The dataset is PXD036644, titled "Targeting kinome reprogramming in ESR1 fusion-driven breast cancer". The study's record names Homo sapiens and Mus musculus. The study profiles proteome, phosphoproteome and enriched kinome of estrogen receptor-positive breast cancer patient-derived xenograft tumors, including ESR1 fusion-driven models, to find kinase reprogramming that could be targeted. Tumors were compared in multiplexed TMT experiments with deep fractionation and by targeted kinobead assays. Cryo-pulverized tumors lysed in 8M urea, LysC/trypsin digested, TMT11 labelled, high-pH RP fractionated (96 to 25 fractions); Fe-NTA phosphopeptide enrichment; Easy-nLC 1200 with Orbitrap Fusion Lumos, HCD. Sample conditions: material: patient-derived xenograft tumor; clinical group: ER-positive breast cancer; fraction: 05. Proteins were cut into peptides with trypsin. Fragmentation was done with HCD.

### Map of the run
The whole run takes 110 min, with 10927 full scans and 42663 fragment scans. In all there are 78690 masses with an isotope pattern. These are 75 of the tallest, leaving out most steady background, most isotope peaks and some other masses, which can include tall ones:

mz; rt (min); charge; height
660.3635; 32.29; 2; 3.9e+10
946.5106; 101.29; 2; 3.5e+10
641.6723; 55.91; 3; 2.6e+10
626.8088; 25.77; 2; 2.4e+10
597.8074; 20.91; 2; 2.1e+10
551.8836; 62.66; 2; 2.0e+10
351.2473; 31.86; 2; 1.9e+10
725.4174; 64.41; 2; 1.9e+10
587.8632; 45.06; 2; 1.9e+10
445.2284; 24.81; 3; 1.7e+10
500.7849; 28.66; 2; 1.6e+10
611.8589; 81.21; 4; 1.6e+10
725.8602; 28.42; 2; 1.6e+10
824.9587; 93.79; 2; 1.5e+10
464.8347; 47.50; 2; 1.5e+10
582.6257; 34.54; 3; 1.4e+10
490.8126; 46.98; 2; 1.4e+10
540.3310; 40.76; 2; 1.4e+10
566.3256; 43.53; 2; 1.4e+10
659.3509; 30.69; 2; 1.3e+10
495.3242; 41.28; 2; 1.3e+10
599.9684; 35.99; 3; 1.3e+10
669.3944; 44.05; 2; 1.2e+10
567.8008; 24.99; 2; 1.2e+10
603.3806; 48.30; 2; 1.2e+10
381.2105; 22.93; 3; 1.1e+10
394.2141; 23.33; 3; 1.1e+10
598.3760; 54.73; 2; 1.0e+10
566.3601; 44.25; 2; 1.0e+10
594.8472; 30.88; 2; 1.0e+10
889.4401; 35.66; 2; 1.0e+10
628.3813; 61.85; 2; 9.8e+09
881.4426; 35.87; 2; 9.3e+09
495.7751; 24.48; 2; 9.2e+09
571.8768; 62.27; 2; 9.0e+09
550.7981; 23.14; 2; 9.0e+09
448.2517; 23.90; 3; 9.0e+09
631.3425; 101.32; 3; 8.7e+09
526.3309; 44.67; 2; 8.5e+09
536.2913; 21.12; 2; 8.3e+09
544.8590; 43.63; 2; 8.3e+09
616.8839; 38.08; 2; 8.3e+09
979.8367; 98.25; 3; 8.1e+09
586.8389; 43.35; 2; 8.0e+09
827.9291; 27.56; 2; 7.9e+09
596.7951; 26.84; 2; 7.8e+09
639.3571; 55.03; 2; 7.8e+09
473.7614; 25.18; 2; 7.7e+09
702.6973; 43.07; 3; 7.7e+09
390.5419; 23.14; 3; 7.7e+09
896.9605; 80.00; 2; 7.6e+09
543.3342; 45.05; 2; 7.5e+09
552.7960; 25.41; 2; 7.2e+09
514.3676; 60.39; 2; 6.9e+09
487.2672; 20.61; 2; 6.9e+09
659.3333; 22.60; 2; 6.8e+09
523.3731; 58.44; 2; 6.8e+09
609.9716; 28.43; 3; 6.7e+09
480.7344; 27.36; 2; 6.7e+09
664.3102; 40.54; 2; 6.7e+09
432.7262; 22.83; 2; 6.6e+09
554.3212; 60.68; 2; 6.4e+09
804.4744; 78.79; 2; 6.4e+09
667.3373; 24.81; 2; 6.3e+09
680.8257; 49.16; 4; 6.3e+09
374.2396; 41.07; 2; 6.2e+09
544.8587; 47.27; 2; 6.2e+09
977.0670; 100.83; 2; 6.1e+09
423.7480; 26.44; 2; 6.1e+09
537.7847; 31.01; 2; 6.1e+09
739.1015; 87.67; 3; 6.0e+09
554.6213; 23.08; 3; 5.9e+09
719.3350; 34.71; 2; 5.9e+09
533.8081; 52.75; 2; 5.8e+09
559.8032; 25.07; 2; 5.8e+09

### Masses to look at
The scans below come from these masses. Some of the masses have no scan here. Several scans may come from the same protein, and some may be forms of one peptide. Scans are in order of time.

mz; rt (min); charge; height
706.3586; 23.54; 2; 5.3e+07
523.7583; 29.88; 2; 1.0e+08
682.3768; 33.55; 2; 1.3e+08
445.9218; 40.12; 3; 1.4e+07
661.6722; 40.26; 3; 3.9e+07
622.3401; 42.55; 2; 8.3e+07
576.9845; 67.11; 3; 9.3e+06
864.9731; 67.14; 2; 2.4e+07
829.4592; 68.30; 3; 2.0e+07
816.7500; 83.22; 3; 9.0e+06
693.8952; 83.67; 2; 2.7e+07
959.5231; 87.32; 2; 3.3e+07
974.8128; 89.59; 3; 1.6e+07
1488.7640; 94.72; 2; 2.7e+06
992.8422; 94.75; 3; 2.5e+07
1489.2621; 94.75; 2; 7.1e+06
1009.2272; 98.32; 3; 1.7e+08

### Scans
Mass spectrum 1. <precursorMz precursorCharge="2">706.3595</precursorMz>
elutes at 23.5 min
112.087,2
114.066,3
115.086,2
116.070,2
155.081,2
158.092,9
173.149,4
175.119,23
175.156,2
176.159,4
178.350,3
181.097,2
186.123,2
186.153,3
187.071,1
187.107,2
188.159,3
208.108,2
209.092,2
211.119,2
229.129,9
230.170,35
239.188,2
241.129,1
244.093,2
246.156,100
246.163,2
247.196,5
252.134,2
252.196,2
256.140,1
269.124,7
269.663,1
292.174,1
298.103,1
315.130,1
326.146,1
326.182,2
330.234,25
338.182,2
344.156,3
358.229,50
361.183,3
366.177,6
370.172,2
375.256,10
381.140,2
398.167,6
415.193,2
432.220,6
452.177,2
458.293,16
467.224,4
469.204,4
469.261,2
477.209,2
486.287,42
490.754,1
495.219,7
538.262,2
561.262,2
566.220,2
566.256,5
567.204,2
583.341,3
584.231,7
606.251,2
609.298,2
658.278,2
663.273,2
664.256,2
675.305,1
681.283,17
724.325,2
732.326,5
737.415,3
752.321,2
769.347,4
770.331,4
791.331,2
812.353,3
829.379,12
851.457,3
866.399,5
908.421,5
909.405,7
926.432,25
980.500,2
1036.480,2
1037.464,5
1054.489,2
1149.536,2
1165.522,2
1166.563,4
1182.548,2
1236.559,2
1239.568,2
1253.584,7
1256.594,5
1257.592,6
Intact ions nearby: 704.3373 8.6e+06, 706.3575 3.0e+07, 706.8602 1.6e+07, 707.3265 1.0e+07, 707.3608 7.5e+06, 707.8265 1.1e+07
Top candidate: [+229.1629]-QQPPGNEADAR
Confidence: 0.99
Alternative assignments: none
From: GPI ethanolamine phosphate transferase 3, catalytic subunit (PIGO, Q8TEQ8)
Fragment annotation:
m/z 112.087: imm. R-NH3
m/z 155.081: int. PG
m/z 158.092: y1-NH3
m/z 175.119: y1
m/z 187.071: int. AD
m/z 229.129: y2-NH3
m/z 230.170: tag ion
m/z 244.093: int. NE
m/z 246.156: y2
m/z 252.134: int. PPG
m/z 269.124: int. PGN
m/z 315.130: int. NEA
m/z 330.234: a1
m/z 344.156: y3-NH3
m/z 358.229: b1
m/z 361.183: y3
m/z 366.177: int. PPGN
m/z 398.167: int. PGNE
m/z 415.193: y8^2+
m/z 432.220: y4
m/z 458.293: a2
m/z 469.204: int. PGNEA
m/z 469.261: b2-NH3
m/z 486.287: b2
m/z 495.219: int. PPGNE
m/z 561.262: y5
m/z 566.256: int. PPGNEA
m/z 583.341: b3
m/z 584.231: int. PGNEAD
m/z 658.278: y6-NH3
m/z 675.305: y6
m/z 732.326: y7
m/z 737.415: b5
m/z 812.353: y8-NH3
m/z 829.379: y8
m/z 851.457: b6
m/z 908.421: y9-H2O
m/z 909.405: y9-NH3
m/z 926.432: y9
m/z 980.500: b7
m/z 1036.480: y10-H2O
m/z 1037.464: y10-NH3
m/z 1054.489: y10
m/z 1149.536: b9-NH3
m/z 1166.563: b9

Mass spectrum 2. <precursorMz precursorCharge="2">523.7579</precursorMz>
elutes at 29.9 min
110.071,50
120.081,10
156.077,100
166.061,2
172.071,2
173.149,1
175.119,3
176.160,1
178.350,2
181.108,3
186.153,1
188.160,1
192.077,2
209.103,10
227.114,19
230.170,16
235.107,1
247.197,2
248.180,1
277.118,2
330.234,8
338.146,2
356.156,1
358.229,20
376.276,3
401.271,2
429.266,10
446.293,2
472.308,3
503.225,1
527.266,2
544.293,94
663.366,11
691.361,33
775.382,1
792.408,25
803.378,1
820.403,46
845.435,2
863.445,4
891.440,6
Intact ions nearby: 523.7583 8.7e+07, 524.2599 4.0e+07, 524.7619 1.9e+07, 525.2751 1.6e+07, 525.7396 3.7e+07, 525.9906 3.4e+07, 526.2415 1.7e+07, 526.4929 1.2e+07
Top candidate: [+229.1629]-QADFEAH
Confidence: 0.99
Alternative assignments: none
From: GMP synthase [glutamine-hydrolyzing] (GMPS, P49915)
Fragment annotation:
m/z 110.071: imm. H
m/z 120.081: imm. F
m/z 156.077: y1
m/z 209.103: y2-H2O
m/z 227.114: y2
m/z 230.170: tag ion
m/z 277.118: int. FE
m/z 330.234: a1
m/z 338.146: y3-H2O
m/z 356.156: y3
m/z 358.229: b1
m/z 401.271: a2
m/z 429.266: b2
m/z 503.225: y4
m/z 527.266: b3-NH3
m/z 544.293: b3
m/z 663.366: a4
m/z 691.361: b4
m/z 792.408: a5
m/z 803.378: b5-NH3
m/z 820.403: b5
m/z 863.445: a6
m/z 891.440: b6

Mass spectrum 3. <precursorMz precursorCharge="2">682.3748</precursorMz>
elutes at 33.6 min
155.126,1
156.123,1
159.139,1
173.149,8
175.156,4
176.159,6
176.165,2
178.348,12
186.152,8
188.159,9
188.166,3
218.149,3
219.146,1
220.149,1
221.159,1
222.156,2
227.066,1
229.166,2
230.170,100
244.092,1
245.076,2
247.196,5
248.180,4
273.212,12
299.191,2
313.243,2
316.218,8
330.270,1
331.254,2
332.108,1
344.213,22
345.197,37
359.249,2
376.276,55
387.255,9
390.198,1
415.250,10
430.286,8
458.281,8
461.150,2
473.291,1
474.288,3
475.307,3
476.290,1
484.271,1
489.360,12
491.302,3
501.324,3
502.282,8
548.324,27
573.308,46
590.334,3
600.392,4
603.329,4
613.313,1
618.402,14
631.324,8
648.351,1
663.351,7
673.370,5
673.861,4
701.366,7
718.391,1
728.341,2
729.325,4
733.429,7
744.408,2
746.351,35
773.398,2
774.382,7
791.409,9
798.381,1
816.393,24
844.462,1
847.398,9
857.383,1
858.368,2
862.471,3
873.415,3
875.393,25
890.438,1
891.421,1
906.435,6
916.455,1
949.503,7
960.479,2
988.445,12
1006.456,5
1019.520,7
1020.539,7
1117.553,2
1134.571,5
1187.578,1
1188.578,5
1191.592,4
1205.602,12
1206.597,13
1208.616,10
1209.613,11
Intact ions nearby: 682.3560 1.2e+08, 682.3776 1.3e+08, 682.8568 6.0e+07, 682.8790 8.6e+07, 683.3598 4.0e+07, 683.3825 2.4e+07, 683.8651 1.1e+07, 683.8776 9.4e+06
Top candidate: [+229.1629]-NASEDEIK[+229.1629]
Confidence: 0.99
Alternative assignments: none
From: DnaJ homolog subfamily C member 7 (DNAJC7, Q99615)
Fragment annotation:
m/z 230.170: tag ion
m/z 316.218: a1
m/z 332.108: int. SED
m/z 344.213: b1
m/z 359.249: y1-NH3
m/z 376.276: y1
m/z 387.255: a2
m/z 415.250: b2
m/z 461.150: int. SEDE
m/z 474.288: a3
m/z 484.271: b3-H2O
m/z 489.360: y2
m/z 502.282: b3
m/z 600.392: y3-H2O
m/z 603.329: a4
m/z 613.313: b4-H2O
m/z 618.402: y3
m/z 631.324: b4
m/z 673.370: precursor-H2O^2+
m/z 673.861: precursor-NH3^2+
m/z 728.341: b5-H2O
m/z 729.325: b5-NH3
m/z 733.429: y4
m/z 746.351: b5
m/z 844.462: y5-H2O
m/z 847.398: a6
m/z 857.383: b6-H2O
m/z 858.368: b6-NH3
m/z 862.471: y5
m/z 875.393: b6
m/z 949.503: y6
m/z 1020.539: y7
Likely also present: [+229.1629]-DLDQDGDK[+229.1629]/2 at m/z 682.36, with b2 458.281, y2 491.302, y3 548.324, b3 573.308, y4 663.351, b4 701.366, y5 791.409, b5 816.393, b6 873.415, y6 906.435, b7 988.445, y7 1019.520

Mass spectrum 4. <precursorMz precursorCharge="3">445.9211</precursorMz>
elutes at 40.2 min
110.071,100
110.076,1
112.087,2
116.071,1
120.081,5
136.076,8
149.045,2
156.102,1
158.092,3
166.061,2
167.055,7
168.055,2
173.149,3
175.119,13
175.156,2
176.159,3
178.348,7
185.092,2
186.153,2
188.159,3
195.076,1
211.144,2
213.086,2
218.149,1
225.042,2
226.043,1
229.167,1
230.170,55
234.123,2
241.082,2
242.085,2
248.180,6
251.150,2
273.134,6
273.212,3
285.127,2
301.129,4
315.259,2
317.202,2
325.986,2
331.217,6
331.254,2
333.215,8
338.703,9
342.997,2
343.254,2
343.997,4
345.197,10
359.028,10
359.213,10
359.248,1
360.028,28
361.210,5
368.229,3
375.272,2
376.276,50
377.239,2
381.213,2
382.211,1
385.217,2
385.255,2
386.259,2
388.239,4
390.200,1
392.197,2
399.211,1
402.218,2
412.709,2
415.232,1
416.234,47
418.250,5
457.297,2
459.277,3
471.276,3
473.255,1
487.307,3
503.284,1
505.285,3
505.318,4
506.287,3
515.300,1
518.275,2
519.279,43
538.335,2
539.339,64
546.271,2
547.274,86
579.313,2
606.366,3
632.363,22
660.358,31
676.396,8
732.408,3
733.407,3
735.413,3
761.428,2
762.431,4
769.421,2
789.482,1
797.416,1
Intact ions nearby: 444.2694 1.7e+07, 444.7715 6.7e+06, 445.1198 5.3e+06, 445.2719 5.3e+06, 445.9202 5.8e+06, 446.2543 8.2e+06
Top candidate: [+229.1629]-EGMLHYK[+229.1629]
Confidence: 0.99
Alternative assignments: none
From: Pleckstrin homology domain-containing family M member 2 (PLEKHM2, Q8IWE5)
Fragment annotation:
m/z 110.071: imm. H
m/z 136.076: imm. Y
m/z 230.170: tag ion
m/z 251.150: int. LH
m/z 273.134: int. HY-CO
m/z 301.129: int. HY
m/z 331.217: a1
m/z 338.703: y3^2+
m/z 359.213: b1
m/z 359.248: y1-NH3
m/z 376.276: y1
m/z 388.239: a2
m/z 399.211: b5^2+
m/z 416.234: b2
m/z 519.279: a3
m/z 539.339: y2
m/z 547.274: b3
m/z 632.363: a4
m/z 660.358: b4
m/z 676.396: y3
m/z 769.421: a5
m/z 789.482: y4
m/z 797.416: b5

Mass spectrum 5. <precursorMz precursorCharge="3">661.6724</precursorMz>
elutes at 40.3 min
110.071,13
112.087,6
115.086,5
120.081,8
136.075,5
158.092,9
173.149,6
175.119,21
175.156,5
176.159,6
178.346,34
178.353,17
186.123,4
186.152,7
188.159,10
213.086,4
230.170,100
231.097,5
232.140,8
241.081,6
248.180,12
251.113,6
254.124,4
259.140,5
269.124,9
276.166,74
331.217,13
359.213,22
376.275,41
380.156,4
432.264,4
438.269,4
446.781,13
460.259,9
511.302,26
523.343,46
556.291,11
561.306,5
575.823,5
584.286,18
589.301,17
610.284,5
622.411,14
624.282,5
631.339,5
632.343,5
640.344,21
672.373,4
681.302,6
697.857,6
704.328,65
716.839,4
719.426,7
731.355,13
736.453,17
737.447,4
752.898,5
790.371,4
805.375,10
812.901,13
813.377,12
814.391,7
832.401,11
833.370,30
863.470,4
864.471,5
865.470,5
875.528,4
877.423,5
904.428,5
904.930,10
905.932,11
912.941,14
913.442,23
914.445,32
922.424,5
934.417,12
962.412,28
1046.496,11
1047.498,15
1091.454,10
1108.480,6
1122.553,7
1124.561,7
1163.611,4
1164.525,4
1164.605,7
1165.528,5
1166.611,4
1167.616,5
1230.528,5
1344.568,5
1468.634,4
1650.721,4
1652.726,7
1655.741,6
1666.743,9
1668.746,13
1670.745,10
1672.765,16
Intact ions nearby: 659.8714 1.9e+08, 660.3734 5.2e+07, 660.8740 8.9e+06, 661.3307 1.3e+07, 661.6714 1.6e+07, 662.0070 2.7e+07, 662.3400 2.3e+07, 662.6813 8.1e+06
Top candidate: [+229.1629]-ETEDEEERNVFK[+229.1629]
Confidence: 0.99
Alternative assignments: none
From: Translational activator of cytochrome c oxidase 1 (TACO1, Q9BSH4)
Fragment annotation:
m/z 112.087: imm. R-NH3
m/z 120.081: imm. F
m/z 230.170: tag ion
m/z 331.217: a1
m/z 359.213: b1
m/z 376.275: y1
m/z 432.264: a2
m/z 438.269: y5-NH3^2+
m/z 446.781: y5^2+
m/z 460.259: b2
m/z 511.302: y6^2+
m/z 523.343: y2
m/z 561.306: a3
m/z 575.823: y7^2+
m/z 589.301: b3
m/z 622.411: y3
m/z 624.282: b8^2+
m/z 631.339: y8-H2O^2+
m/z 640.344: y8^2+
m/z 681.302: b9^2+
m/z 697.857: y9^2+
m/z 704.328: b4
m/z 719.426: y4-NH3
m/z 736.453: y4
m/z 805.375: a5
m/z 812.901: y11^2+
m/z 833.370: b5
m/z 875.528: y5-NH3
m/z 934.417: a6
m/z 962.412: b6
m/z 1091.454: b7
m/z 1230.528: b8-NH3
m/z 1344.568: b9-NH3

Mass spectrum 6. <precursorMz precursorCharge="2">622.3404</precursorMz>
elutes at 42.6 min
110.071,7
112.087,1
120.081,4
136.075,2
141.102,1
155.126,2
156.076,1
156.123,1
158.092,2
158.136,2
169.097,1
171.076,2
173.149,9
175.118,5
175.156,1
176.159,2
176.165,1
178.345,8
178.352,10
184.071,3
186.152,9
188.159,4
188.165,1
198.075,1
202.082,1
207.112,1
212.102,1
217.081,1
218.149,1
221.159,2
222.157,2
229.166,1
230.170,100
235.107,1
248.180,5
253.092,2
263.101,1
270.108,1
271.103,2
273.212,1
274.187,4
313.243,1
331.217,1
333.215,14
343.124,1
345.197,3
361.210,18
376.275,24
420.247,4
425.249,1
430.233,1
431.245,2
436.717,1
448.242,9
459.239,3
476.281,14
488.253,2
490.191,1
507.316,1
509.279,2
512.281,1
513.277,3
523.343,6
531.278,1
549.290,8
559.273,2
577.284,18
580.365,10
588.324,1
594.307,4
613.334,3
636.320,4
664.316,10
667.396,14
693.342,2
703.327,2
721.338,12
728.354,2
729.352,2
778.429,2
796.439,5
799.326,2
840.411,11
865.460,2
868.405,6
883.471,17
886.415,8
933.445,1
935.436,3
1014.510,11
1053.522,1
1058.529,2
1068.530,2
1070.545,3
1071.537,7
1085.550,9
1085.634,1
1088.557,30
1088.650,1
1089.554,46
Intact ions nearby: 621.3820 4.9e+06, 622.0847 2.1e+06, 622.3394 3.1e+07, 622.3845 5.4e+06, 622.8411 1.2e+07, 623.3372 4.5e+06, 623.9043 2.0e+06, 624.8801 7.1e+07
Top candidate: [+229.1629]-MSESGFK[+229.1629]
Confidence: 0.99
Alternative assignments: none
From: Fibronectin (FN1, P02751)
Fragment annotation:
m/z 120.081: imm. F
m/z 230.170: tag ion
m/z 333.215: a1
m/z 361.210: b1
m/z 376.275: y1
m/z 420.247: a2
m/z 430.233: b2-H2O
m/z 448.242: b2
m/z 523.343: y2
m/z 549.290: a3
m/z 559.273: b3-H2O
m/z 577.284: b3
m/z 580.365: y3
m/z 613.334: precursor-H2O^2+
m/z 636.320: a4
m/z 664.316: b4
m/z 667.396: y4
m/z 693.342: a5
m/z 703.327: b5-H2O
m/z 721.338: b5
m/z 778.429: y5-H2O
m/z 796.439: y5
m/z 840.411: a6
m/z 865.460: y6-H2O
m/z 868.405: b6
m/z 883.471: y6

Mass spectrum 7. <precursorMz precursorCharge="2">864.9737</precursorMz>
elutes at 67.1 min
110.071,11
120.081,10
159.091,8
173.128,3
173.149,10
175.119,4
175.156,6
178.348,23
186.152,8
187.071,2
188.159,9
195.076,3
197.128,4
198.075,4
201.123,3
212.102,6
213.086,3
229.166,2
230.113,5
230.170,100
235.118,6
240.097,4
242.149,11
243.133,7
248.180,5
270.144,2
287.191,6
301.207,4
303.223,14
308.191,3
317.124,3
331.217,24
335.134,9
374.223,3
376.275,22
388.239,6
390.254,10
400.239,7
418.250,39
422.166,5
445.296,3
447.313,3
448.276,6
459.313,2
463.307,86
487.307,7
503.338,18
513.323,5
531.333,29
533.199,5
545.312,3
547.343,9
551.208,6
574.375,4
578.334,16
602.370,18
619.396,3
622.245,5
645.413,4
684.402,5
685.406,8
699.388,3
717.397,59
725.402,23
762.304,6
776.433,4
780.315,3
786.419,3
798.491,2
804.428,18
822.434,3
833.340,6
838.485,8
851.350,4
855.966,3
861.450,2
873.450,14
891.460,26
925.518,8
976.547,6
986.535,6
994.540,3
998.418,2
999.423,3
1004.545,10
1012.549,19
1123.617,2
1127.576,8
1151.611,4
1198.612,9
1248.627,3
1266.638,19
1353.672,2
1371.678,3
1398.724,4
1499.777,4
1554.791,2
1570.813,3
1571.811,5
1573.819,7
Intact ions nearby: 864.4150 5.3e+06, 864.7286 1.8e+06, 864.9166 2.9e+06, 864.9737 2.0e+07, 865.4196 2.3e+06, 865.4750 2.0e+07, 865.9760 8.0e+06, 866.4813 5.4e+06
Top candidate: [+229.1629]-TSLADSSIFDSK[+229.1629]
Confidence: 0.99
Alternative assignments: none
From: Protein ECT2 (ECT2, Q9H8V3)
Fragment annotation:
m/z 120.081: imm. F
m/z 173.128: int. SL-CO
m/z 187.071: int. AD
m/z 201.123: int. SL
m/z 230.170: tag ion
m/z 303.223: a1
m/z 331.217: b1
m/z 376.275: y1
m/z 390.254: a2
m/z 400.239: b2-H2O
m/z 418.250: b2
m/z 445.296: y2-H2O
m/z 463.307: y2
m/z 503.338: a3
m/z 513.323: b3-H2O
m/z 531.333: b3
m/z 574.375: a4
m/z 578.334: y3
m/z 602.370: b4
m/z 699.388: b5-H2O
m/z 717.397: b5
m/z 725.402: y4
m/z 776.433: a6
m/z 786.419: b6-H2O
m/z 804.428: b6
m/z 838.485: y5
m/z 855.966: precursor-H2O^2+
m/z 873.450: b7-H2O
m/z 891.460: b7
m/z 925.518: y6
m/z 976.547: a8
m/z 986.535: b8-H2O
m/z 994.540: y7-H2O
m/z 1004.545: b8
m/z 1012.549: y7
m/z 1123.617: a9
m/z 1127.576: y8
m/z 1151.611: b9
m/z 1198.612: y9
m/z 1248.627: b10-H2O
m/z 1266.638: b10
m/z 1353.672: b11
m/z 1398.724: y11
Likely also present: [+229.1629]-ASVPTIQDQASAMQLSQC[+57.0215]AK[+229.1629]/3 at m/z 864.79, with b2 388.239, y2 447.313, b3 487.307, b5 685.406, b6 798.491, y5 822.434

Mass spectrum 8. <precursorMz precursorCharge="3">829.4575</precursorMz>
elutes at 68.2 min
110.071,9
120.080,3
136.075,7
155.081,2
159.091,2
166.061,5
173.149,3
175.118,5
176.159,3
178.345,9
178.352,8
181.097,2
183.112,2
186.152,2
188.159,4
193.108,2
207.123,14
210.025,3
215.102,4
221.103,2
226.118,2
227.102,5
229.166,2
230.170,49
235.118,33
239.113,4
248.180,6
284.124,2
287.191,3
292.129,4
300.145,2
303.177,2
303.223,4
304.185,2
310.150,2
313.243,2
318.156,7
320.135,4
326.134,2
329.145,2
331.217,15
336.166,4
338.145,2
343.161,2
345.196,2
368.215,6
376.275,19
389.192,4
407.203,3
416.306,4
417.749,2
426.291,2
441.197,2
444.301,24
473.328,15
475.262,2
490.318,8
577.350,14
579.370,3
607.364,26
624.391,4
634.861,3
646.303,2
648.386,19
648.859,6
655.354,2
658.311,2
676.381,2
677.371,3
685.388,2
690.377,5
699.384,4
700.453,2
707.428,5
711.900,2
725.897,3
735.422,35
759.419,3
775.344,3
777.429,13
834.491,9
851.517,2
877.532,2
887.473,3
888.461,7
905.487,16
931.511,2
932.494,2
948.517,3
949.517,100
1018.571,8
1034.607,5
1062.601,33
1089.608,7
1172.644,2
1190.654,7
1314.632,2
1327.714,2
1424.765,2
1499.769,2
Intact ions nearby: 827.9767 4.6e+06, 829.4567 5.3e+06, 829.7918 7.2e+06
Top candidate: [+229.1629]-TIYQVDLPHTAIQEASNK[+229.1629]
Confidence: 0.99
Alternative assignments: none
From: Pleckstrin homology domain-containing family M member 2 (PLEKHM2, Q8IWE5)
Fragment annotation:
m/z 110.071: imm. H
m/z 136.075: imm. Y
m/z 207.123: int. PH-CO
m/z 215.102: int. VD
m/z 221.103: int. HT-H2O
m/z 230.170: tag ion
m/z 235.118: int. PH
m/z 239.113: int. HT
m/z 292.129: int. YQ
m/z 303.223: a1
m/z 310.150: int. HTA
m/z 318.156: int. PHT-H2O
m/z 329.145: int. QEA
m/z 331.217: b1
m/z 336.166: int. PHT
m/z 343.161: int. QVD
m/z 376.275: y1
m/z 407.203: int. PHTA
m/z 416.306: a2
m/z 426.291: b2-H2O
m/z 444.301: b2
m/z 490.318: y2
m/z 577.350: y3
m/z 579.370: a3
m/z 607.364: b3
m/z 648.386: y4
m/z 648.859: b9^2+
m/z 655.354: y10-H2O^2+
m/z 690.377: b10-H2O^2+
m/z 699.384: b10^2+
m/z 707.428: a4
m/z 725.897: b11-H2O^2+
m/z 735.422: b4
m/z 759.419: y5-H2O
m/z 777.429: y5
m/z 834.491: b5
m/z 887.473: y6-H2O
m/z 888.461: y6-NH3
m/z 905.487: y6
m/z 931.511: b6-H2O
m/z 932.494: b6-NH3
m/z 949.517: b6
m/z 1018.571: y7
m/z 1034.607: a7
m/z 1062.601: b7
m/z 1089.608: y8
m/z 1172.644: y9-H2O
m/z 1190.654: y9
m/z 1327.714: y10
m/z 1424.765: y11

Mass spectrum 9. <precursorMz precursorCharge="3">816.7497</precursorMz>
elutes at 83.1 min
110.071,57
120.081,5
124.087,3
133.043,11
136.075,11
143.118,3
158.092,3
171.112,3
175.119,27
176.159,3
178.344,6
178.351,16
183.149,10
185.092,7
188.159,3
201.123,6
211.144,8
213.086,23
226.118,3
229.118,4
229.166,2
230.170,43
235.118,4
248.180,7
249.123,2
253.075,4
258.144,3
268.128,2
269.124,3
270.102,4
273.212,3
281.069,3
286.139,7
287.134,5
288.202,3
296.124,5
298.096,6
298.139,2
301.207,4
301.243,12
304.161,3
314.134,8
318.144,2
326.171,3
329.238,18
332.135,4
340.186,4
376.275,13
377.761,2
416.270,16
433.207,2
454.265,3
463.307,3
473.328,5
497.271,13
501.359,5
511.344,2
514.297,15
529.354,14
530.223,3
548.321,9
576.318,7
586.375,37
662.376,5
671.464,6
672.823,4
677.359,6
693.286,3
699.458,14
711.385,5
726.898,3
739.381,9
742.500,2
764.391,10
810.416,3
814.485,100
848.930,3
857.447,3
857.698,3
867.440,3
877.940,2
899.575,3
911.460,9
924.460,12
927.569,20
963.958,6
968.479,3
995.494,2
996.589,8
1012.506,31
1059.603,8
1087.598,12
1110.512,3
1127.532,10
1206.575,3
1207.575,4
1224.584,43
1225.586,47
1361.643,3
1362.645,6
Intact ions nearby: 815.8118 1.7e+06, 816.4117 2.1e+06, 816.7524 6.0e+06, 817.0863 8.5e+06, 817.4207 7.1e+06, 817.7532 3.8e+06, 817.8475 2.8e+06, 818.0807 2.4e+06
Top candidate: [+229.1629]-VSLGIDIC[+57.0215]HPDTFSYPIER
Confidence: 0.99
Alternative assignments: none
From: Actin-like protein 8 (ACTL8, Q9H568)
Fragment annotation:
m/z 110.071: imm. H
m/z 120.081: imm. F
m/z 133.043: imm. C(cam)
m/z 136.075: imm. Y
m/z 143.118: int. LG-CO
m/z 158.092: y1-NH3
m/z 171.112: int. LG
m/z 175.119: y1
m/z 183.149: int. PI-CO
m/z 185.092: int. PD-CO
m/z 201.123: int. SL
m/z 211.144: int. PI
m/z 213.086: int. PD
m/z 229.118: int. ID
m/z 230.170: tag ion
m/z 235.118: int. HP
m/z 249.123: int. TF
m/z 258.144: int. SLG
m/z 270.102: int. C[+57.0215]H-CO
m/z 286.139: int. GID
m/z 287.134: y2-NH3
m/z 296.124: int. PDT-H2O
m/z 298.096: int. C[+57.0215]H
m/z 301.243: a1
m/z 304.161: y2
m/z 314.134: int. PDT
m/z 329.238: b1
m/z 340.186: int. PIE
m/z 416.270: b2
m/z 497.271: y4-NH3
m/z 501.359: a3
m/z 511.344: b3-H2O
m/z 514.297: y4
m/z 529.354: b3
m/z 586.375: b4
m/z 671.464: a5
m/z 677.359: y5
m/z 699.458: b5
m/z 764.391: y6
m/z 814.485: b6
m/z 899.575: a7
m/z 911.460: y7
m/z 927.569: b7
m/z 1012.506: y8
m/z 1059.603: a8
m/z 1087.598: b8
m/z 1110.512: y9-NH3
m/z 1127.532: y9
m/z 1206.575: y10-H2O
m/z 1207.575: y10-H2O iso1
m/z 1224.584: y10
m/z 1225.586: y10 iso1
m/z 1361.643: y11

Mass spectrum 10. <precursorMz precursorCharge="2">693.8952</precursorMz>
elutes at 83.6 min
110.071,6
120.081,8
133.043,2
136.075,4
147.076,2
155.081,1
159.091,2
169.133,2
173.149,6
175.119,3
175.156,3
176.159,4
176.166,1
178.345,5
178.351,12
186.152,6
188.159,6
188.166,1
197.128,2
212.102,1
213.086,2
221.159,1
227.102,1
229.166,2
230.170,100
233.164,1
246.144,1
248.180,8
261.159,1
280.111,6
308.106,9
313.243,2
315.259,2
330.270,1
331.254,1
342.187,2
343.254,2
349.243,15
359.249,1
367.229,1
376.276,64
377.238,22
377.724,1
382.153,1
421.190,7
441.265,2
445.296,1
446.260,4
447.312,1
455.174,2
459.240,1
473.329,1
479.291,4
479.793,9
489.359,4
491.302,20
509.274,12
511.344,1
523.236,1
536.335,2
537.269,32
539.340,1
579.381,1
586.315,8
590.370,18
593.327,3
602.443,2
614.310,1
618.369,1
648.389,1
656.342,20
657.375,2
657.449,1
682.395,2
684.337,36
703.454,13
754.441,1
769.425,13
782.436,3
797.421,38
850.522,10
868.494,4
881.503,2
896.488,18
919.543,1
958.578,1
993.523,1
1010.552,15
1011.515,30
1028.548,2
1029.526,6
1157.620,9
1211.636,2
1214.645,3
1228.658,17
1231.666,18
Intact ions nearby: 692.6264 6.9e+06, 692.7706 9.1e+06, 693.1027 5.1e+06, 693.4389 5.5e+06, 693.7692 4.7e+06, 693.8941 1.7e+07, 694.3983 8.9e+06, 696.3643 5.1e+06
Top candidate: [+229.1629]-FC[+57.0215]FLVDK[+229.1629]
Confidence: 0.99
Alternative assignments: none
From: BAR/IMD domain-containing adapter protein 2-like 1 (BAIAP2L1, Q9UHR4)
Fragment annotation:
m/z 120.081: imm. F
m/z 133.043: imm. C(cam)
m/z 230.170: tag ion
m/z 233.164: int. FL-CO
m/z 261.159: int. FL
m/z 280.111: int. C[+57.0215]F-CO
m/z 308.106: int. C[+57.0215]F
m/z 349.243: a1
m/z 359.249: y1-NH3
m/z 376.276: y1
m/z 377.238: b1
m/z 421.190: int. C[+57.0215]FL
m/z 491.302: y2
m/z 509.274: a2
m/z 537.269: b2
m/z 590.370: y3
m/z 656.342: a3
m/z 684.337: b3
m/z 703.454: y4
m/z 769.425: a4
m/z 797.421: b4
m/z 850.522: y5
m/z 868.494: a5
m/z 896.488: b5
m/z 1010.552: y6
m/z 1011.515: b6

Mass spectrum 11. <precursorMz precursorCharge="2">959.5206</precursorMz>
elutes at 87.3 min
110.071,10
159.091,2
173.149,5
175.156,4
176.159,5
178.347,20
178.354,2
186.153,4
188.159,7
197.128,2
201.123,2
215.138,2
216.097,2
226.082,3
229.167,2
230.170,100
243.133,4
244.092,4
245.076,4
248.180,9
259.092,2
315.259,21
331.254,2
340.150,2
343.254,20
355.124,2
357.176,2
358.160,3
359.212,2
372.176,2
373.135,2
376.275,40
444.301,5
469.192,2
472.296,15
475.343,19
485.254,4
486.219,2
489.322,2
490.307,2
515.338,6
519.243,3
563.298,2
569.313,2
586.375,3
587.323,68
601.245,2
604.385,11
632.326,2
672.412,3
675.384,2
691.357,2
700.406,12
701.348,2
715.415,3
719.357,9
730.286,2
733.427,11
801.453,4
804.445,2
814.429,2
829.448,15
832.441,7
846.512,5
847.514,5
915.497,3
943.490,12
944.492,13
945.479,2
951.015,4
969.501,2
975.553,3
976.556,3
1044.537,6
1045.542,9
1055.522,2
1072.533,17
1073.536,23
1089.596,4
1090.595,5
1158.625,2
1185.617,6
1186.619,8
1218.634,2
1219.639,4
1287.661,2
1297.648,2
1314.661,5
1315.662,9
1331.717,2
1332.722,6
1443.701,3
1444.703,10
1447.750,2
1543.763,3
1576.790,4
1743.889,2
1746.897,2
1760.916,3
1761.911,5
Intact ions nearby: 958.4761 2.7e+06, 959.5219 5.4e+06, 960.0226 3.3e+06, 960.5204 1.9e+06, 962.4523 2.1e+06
Top candidate: [+229.1629]-IEDLENEIEEVK[+229.1629]
Confidence: 0.99
Alternative assignments: none
From: Centromere protein H (CENPH, Q9H3R5)
Fragment annotation:
m/z 215.138: int. LE-CO
m/z 216.097: int. EN-CO
m/z 226.082: int. EN-H2O
m/z 230.170: tag ion
m/z 243.133: int. LE
m/z 244.092: int. EN
m/z 245.076: int. ED
m/z 259.092: int. EE
m/z 315.259: a1
m/z 340.150: int. EDL-H2O
m/z 343.254: b1
m/z 355.124: int. ENE-H2O
m/z 357.176: int. LEN
m/z 358.160: int. EDL
m/z 372.176: int. EIE
m/z 373.135: int. ENE
m/z 376.275: y1
m/z 444.301: a2
m/z 472.296: b2
m/z 475.343: y2
m/z 486.219: int. LENE
m/z 569.313: b3-H2O
m/z 586.375: y3-H2O
m/z 587.323: b3
m/z 604.385: y3
m/z 672.412: a4
m/z 700.406: b4
m/z 715.415: y4-H2O
m/z 733.427: y4
m/z 801.453: a5
m/z 829.448: b5
m/z 846.512: y5
m/z 847.514: y5 iso1
m/z 915.497: a6
m/z 943.490: b6
m/z 944.492: b6 iso1
m/z 951.015: precursor-NH3^2+
m/z 975.553: y6
m/z 976.556: y6 iso1
m/z 1044.537: a7
m/z 1072.533: b7
m/z 1089.596: y7
m/z 1090.595: y7 iso1
m/z 1185.617: b8
m/z 1186.619: b8 iso1
m/z 1218.634: y8
m/z 1314.661: b9
m/z 1331.717: y9
m/z 1443.701: b10

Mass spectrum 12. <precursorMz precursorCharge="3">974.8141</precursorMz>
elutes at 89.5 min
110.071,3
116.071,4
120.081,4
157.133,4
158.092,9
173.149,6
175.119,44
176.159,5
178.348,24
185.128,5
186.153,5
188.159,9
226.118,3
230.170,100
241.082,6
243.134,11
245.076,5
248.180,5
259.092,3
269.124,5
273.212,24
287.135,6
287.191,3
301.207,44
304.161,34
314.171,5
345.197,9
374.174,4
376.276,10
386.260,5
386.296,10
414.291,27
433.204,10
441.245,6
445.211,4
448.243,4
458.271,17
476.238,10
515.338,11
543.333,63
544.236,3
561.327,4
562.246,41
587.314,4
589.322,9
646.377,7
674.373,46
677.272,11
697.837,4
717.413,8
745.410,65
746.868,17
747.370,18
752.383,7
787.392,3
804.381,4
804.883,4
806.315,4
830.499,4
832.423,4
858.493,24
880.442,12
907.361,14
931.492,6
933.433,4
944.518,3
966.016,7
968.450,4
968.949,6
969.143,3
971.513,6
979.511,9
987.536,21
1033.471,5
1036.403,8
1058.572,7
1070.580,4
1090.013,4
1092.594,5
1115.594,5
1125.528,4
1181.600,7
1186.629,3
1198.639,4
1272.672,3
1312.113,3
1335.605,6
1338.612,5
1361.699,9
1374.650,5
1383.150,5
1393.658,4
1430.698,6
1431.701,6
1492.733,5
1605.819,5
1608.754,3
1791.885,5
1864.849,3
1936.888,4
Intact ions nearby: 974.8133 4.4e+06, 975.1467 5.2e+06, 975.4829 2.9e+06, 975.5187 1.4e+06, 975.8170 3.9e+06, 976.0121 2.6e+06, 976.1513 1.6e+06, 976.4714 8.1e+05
Top candidate: [+229.1629]-ALEMAIEAGAEDVK[+229.1629]ETEDEEER
Confidence: 0.99
Alternative assignments: none
From: Translational activator of cytochrome c oxidase 1 (TACO1, Q9BSH4)
Fragment annotation:
m/z 157.133: int. AI-CO
m/z 158.092: y1-NH3
m/z 175.119: y1
m/z 185.128: int. AI
m/z 230.170: tag ion
m/z 241.082: int. EE-H2O
m/z 243.134: int. LE
m/z 245.076: int. ED
m/z 259.092: int. EE
m/z 273.212: a1
m/z 287.135: y2-NH3
m/z 301.207: b1
m/z 304.161: y2
m/z 314.171: int. AIE
m/z 374.174: int. LEM
m/z 386.296: a2
m/z 414.291: b2
m/z 433.204: y3
m/z 445.211: int. LEMA
m/z 515.338: a3
m/z 543.333: b3
m/z 544.236: y4-H2O
m/z 562.246: y4
m/z 646.377: a4
m/z 674.373: b4
m/z 677.272: y5
m/z 717.413: a5
m/z 745.410: b5
m/z 746.868: y10^2+
m/z 747.370: y10^2+ iso1
m/z 804.381: y11^2+
m/z 804.883: y11^2+ iso1
m/z 806.315: y6
m/z 830.499: a6
m/z 858.493: b6
m/z 907.361: y7
m/z 968.450: y15^2+
m/z 968.949: y15^2+ iso1
m/z 969.143: precursor-NH3^3+
m/z 987.536: b7
m/z 1036.403: y8
m/z 1058.572: b8
m/z 1115.594: b9
m/z 1186.629: b10
m/z 1374.650: b21^2+
m/z 1393.658: y9
m/z 1430.698: b12
m/z 1431.701: b12 iso1
m/z 1492.733: y10
m/z 1864.849: y14
Likely also present: [+229.1629]-DMLYQVLAAEEPSVR/2 at m/z 975.51, with y4 458.271, b2 476.238, y5 587.314, b3 589.322, b4 752.383, y7 787.392, b5 880.442, y9 971.513, b6 979.511, y10 1070.580, b7 1092.594, y11 1198.639, y12 1361.699, y14 1605.819

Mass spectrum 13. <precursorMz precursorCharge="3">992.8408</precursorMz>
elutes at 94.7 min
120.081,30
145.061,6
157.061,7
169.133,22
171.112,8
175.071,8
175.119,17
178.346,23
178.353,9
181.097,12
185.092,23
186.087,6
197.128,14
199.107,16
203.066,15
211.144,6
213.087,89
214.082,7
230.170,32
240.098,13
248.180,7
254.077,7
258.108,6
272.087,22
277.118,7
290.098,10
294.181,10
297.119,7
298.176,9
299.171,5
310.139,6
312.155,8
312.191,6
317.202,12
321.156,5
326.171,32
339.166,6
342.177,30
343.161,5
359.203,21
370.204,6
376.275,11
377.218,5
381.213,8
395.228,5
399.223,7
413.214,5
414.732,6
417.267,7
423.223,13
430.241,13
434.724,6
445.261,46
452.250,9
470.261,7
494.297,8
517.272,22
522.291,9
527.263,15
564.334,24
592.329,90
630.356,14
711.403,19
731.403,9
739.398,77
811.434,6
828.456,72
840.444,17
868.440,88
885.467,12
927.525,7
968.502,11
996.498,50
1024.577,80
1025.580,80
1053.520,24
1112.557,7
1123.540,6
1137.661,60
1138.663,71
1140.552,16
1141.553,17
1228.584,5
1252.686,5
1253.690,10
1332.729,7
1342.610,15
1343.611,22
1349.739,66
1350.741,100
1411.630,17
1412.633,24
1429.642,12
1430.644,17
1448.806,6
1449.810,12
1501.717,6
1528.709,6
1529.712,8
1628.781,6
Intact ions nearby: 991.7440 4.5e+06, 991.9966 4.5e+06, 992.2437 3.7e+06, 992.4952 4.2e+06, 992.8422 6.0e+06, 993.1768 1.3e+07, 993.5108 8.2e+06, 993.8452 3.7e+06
Top candidate: [+229.1629]-SQFFEQGSSDSVVPDLPVPTISAPSR
Confidence: 0.99
Alternative assignments: none
From: LIM domain only protein 7 (LMO7, Q8WWI1)
Fragment annotation:
m/z 120.081: imm. F
m/z 145.061: int. GS
m/z 157.061: int. SS-H2O
m/z 169.133: int. VP-CO
m/z 171.112: int. PT-CO
m/z 175.071: int. SS
m/z 175.119: y1
m/z 181.097: int. PT-H2O
m/z 185.092: int. PS
m/z 186.087: int. QG
m/z 197.128: int. VP
m/z 199.107: int. PT
m/z 203.066: int. SD
m/z 211.144: int. LP
m/z 213.087: int. PD
m/z 230.170: tag ion
m/z 240.098: int. EQ-H2O
m/z 258.108: int. EQ
m/z 272.087: int. SSD-H2O
m/z 277.118: int. FE
m/z 290.098: int. SSD
m/z 294.181: int. PVP
m/z 298.176: int. VPT
m/z 312.155: int. VPD
m/z 312.191: int. PTI
m/z 317.202: b1
m/z 326.171: int. PDL
m/z 342.177: y3-NH3
m/z 343.161: int. SAPS
m/z 359.203: y3
m/z 395.228: int. PVPT
m/z 399.223: int. PTIS
m/z 413.214: y4-NH3
m/z 414.732: y8^2+
m/z 417.267: a2
m/z 423.223: int. PDLP
m/z 430.241: y4
m/z 445.261: b2
m/z 470.261: int. PTISA
m/z 517.272: y5
m/z 522.291: int. PDLPV
m/z 564.334: a3
m/z 592.329: b3
m/z 630.356: y6
m/z 711.403: a4
m/z 731.403: y7
m/z 739.398: b4
m/z 811.434: y8-NH3
m/z 828.456: y8
m/z 840.444: a5
m/z 868.440: b5
m/z 927.525: y9
m/z 968.502: a6
m/z 996.498: b6
m/z 1024.577: y10
m/z 1025.580: y10 iso1
m/z 1053.520: b7
m/z 1112.557: a8
m/z 1137.661: y11
m/z 1138.663: y11 iso1
m/z 1140.552: b8
m/z 1141.553: b8 iso1
m/z 1252.686: y12
m/z 1342.610: b10
m/z 1343.611: b10 iso1
m/z 1349.739: y13
m/z 1350.741: y13 iso1
m/z 1411.630: b11-H2O
m/z 1412.633: b11-H2O iso1
m/z 1429.642: b11
m/z 1430.644: b11 iso1
m/z 1448.806: y14
m/z 1528.709: b12
m/z 1529.712: b12 iso1

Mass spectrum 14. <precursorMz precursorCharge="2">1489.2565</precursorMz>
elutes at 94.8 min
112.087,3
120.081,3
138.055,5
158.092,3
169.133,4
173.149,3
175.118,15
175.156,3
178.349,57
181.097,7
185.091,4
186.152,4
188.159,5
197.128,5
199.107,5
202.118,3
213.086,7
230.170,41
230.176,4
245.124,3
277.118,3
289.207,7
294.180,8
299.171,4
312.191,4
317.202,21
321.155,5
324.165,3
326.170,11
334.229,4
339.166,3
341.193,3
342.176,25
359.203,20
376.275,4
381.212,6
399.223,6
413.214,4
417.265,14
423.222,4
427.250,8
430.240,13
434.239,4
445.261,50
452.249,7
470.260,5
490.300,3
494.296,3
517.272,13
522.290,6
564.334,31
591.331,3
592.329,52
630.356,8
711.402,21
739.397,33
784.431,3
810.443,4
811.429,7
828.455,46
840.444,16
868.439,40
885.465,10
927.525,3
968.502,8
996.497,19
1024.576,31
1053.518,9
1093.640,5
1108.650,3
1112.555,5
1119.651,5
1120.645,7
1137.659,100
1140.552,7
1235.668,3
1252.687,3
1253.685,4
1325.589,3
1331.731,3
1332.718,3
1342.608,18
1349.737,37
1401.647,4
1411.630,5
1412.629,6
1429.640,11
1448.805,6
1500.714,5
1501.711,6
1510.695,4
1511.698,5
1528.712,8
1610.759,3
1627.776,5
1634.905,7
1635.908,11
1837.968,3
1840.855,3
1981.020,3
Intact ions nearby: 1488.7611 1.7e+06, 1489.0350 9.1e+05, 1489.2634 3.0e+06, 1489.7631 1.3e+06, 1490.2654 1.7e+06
Top candidate: [+229.1629]-SQFFEQGSSDSVVPDLPVPTISAPSR selected as M+1
Confidence: 0.99
Alternative assignments: none
From: LIM domain only protein 7 (LMO7, Q8WWI1)
Fragment annotation:
m/z 112.087: imm. R-NH3
m/z 120.081: imm. F
m/z 158.092: y1-NH3
m/z 169.133: int. VP-CO
m/z 175.118: y1
m/z 181.097: int. PT-H2O
m/z 185.091: int. PS
m/z 197.128: int. VP
m/z 199.107: int. PT
m/z 213.086: int. PD
m/z 230.170: tag ion
m/z 245.124: y2-NH3
m/z 277.118: int. FE
m/z 289.207: a1
m/z 294.180: int. PVP
m/z 312.191: int. PTI
m/z 317.202: b1
m/z 326.170: int. PDL
m/z 341.193: y3-H2O
m/z 342.176: y3-NH3
m/z 359.203: y3
m/z 399.223: int. PTIS
m/z 413.214: y4-NH3
m/z 417.265: a2
m/z 423.222: int. PDLP
m/z 427.250: b2-H2O
m/z 430.240: y4
m/z 445.261: b2
m/z 470.260: int. PTISA
m/z 517.272: y5
m/z 522.290: int. PDLPV
m/z 564.334: a3
m/z 592.329: b3
m/z 630.356: y6
m/z 711.402: a4
m/z 739.397: b4
m/z 810.443: y8-H2O
m/z 811.429: y8-NH3
m/z 828.455: y8
m/z 840.444: a5
m/z 868.439: b5
m/z 927.525: y9
m/z 968.502: a6
m/z 996.497: b6
m/z 1024.576: y10
m/z 1053.518: b7
m/z 1112.555: a8
m/z 1119.651: y11-H2O
m/z 1120.645: y11-H2O iso1
m/z 1137.659: y11
m/z 1140.552: b8
m/z 1235.668: y12-NH3
m/z 1252.687: y12
m/z 1253.685: y12 iso1
m/z 1325.589: b10-NH3
m/z 1331.731: y13-H2O
m/z 1332.718: y13-NH3
m/z 1342.608: b10
m/z 1349.737: y13
m/z 1401.647: a11
m/z 1411.630: b11-H2O
m/z 1412.629: b11-H2O iso1
m/z 1429.640: b11
m/z 1448.805: y14
m/z 1500.714: a12
m/z 1501.711: a12 iso1
m/z 1510.695: b12-H2O
m/z 1511.698: b12-H2O iso1
m/z 1528.712: b12
m/z 1610.759: b13-NH3
m/z 1627.776: b13
m/z 1634.905: y16
m/z 1635.908: y16 iso1
m/z 1981.020: y20

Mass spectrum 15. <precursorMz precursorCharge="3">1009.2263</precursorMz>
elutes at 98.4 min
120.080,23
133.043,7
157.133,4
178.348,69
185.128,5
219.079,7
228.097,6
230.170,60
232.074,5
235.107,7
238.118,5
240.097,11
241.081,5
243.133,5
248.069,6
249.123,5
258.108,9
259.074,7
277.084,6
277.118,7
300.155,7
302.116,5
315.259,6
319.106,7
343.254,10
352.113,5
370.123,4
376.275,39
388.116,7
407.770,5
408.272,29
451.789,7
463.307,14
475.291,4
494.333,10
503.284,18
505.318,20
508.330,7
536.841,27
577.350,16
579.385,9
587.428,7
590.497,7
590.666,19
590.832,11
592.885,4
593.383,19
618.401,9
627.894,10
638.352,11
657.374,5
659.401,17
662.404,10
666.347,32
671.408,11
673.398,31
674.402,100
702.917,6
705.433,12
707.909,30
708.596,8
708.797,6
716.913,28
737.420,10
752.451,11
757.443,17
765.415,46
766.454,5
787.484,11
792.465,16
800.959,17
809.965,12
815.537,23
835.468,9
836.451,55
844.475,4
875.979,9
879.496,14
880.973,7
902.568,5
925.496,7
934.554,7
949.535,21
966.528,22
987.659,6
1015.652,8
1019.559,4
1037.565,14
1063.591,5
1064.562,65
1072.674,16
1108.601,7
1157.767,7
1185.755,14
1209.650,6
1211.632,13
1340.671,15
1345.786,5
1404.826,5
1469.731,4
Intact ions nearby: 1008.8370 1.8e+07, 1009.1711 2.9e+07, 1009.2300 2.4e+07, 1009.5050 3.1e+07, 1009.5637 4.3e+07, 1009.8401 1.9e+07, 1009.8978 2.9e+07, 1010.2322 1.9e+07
Top candidate: [+229.1629]-K[+229.1629]LDSLGLC[+57.0215]SVSC[+57.0215]ALEFIPNSK[+229.1629]
Confidence: 0.99
Alternative assignments: none
From: Translational activator of cytochrome c oxidase 1 (TACO1, Q9BSH4)
Fragment annotation:
m/z 120.080: imm. F
m/z 133.043: imm. C(cam)
m/z 230.170: tag ion
m/z 319.106: int. SC[+57.0215]A
m/z 376.275: y1
m/z 408.272: b3^2+
m/z 451.789: b4^2+
m/z 463.307: y2
m/z 508.330: b5^2+
m/z 536.841: b6^2+
m/z 577.350: y3
m/z 587.428: b1
m/z 593.383: b7^2+
m/z 657.374: y4-NH3
m/z 673.398: b8^2+
m/z 674.402: y4
m/z 707.909: b9-H2O^2+
m/z 716.913: b9^2+
m/z 757.443: b10-H2O^2+
m/z 766.454: b10^2+
m/z 787.484: y5
m/z 800.959: b11-H2O^2+
m/z 809.965: b11^2+
m/z 815.537: b3
m/z 880.973: b12-H2O^2+
m/z 902.568: b4
m/z 925.496: b13^2+
m/z 934.554: y6
m/z 987.659: a5
m/z 1015.652: b5
m/z 1063.591: y7
m/z 1072.674: b6
m/z 1157.767: a7
m/z 1185.755: b7
m/z 1345.786: b8
Likely also present: [+229.1629]-LC[+57.0215]YVALDFEQEM[+15.9949]ATAASSSSLEK[+229.1629]/3 at m/z 1008.84, with b2 503.284, y2 505.318, y3 618.401, b3 666.347, y4 705.433, b4 765.415, y5 792.465, b5 836.451, y6 879.496, b6 949.535, y7 966.528, y8 1037.565, b7 1064.562, y9 1108.601, y10 1209.650, b8 1211.632, b9 1340.671

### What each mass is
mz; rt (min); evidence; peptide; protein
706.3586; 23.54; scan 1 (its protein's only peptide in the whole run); [+229.1629]-QQPPGNEADAR; PIGO (rests on one peptide)
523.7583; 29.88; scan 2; [+229.1629]-QADFEAH; GMPS
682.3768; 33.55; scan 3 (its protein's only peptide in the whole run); [+229.1629]-NASEDEIK[+229.1629]; DNAJC7 (rests on one peptide)
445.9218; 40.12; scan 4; [+229.1629]-EGMLHYK[+229.1629]; PLEKHM2
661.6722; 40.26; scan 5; [+229.1629]-ETEDEEERNVFK[+229.1629]; TACO1
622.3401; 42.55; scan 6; [+229.1629]-MSESGFK[+229.1629]; FN1
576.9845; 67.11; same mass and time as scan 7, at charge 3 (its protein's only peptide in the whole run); [+229.1629]-TSLADSSIFDSK[+229.1629]; ECT2 (rests on one peptide)
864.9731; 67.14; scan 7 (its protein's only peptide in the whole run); [+229.1629]-TSLADSSIFDSK[+229.1629]; ECT2 (rests on one peptide)
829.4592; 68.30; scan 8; [+229.1629]-TIYQVDLPHTAIQEASNK[+229.1629]; PLEKHM2
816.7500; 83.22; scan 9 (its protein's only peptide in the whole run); [+229.1629]-VSLGIDIC[+57.0215]HPDTFSYPIER; ACTL8 (rests on one peptide)
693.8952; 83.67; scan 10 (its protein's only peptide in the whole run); [+229.1629]-FC[+57.0215]FLVDK[+229.1629]; BAIAP2L1 (rests on one peptide)
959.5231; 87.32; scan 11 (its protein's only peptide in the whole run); [+229.1629]-IEDLENEIEEVK[+229.1629]; CENPH (rests on one peptide)
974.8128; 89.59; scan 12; [+229.1629]-ALEMAIEAGAEDVK[+229.1629]ETEDEEER; TACO1
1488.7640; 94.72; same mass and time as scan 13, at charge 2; [+229.1629]-SQFFEQGSSDSVVPDLPVPTISAPSR; LMO7
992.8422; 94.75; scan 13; [+229.1629]-SQFFEQGSSDSVVPDLPVPTISAPSR; LMO7
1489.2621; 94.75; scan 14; [+229.1629]-SQFFEQGSSDSVVPDLPVPTISAPSR selected as M+1; LMO7
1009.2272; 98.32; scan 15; [+229.1629]-K[+229.1629]LDSLGLC[+57.0215]SVSC[+57.0215]ALEFIPNSK[+229.1629]; TACO1

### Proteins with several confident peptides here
- Scans 4 and 8: 2 peptides of Pleckstrin homology domain-containing family M member 2 (PLEKHM2, Q8IWE5). These scans cover residues 775-781 and 971-988 of its 1019 residues.
- Scans 5, 12 and 15: 3 peptides of Translational activator of cytochrome c oxidase 1 (TACO1, Q9BSH4). These scans cover residues 206-231 and 245-265 of its 297 residues.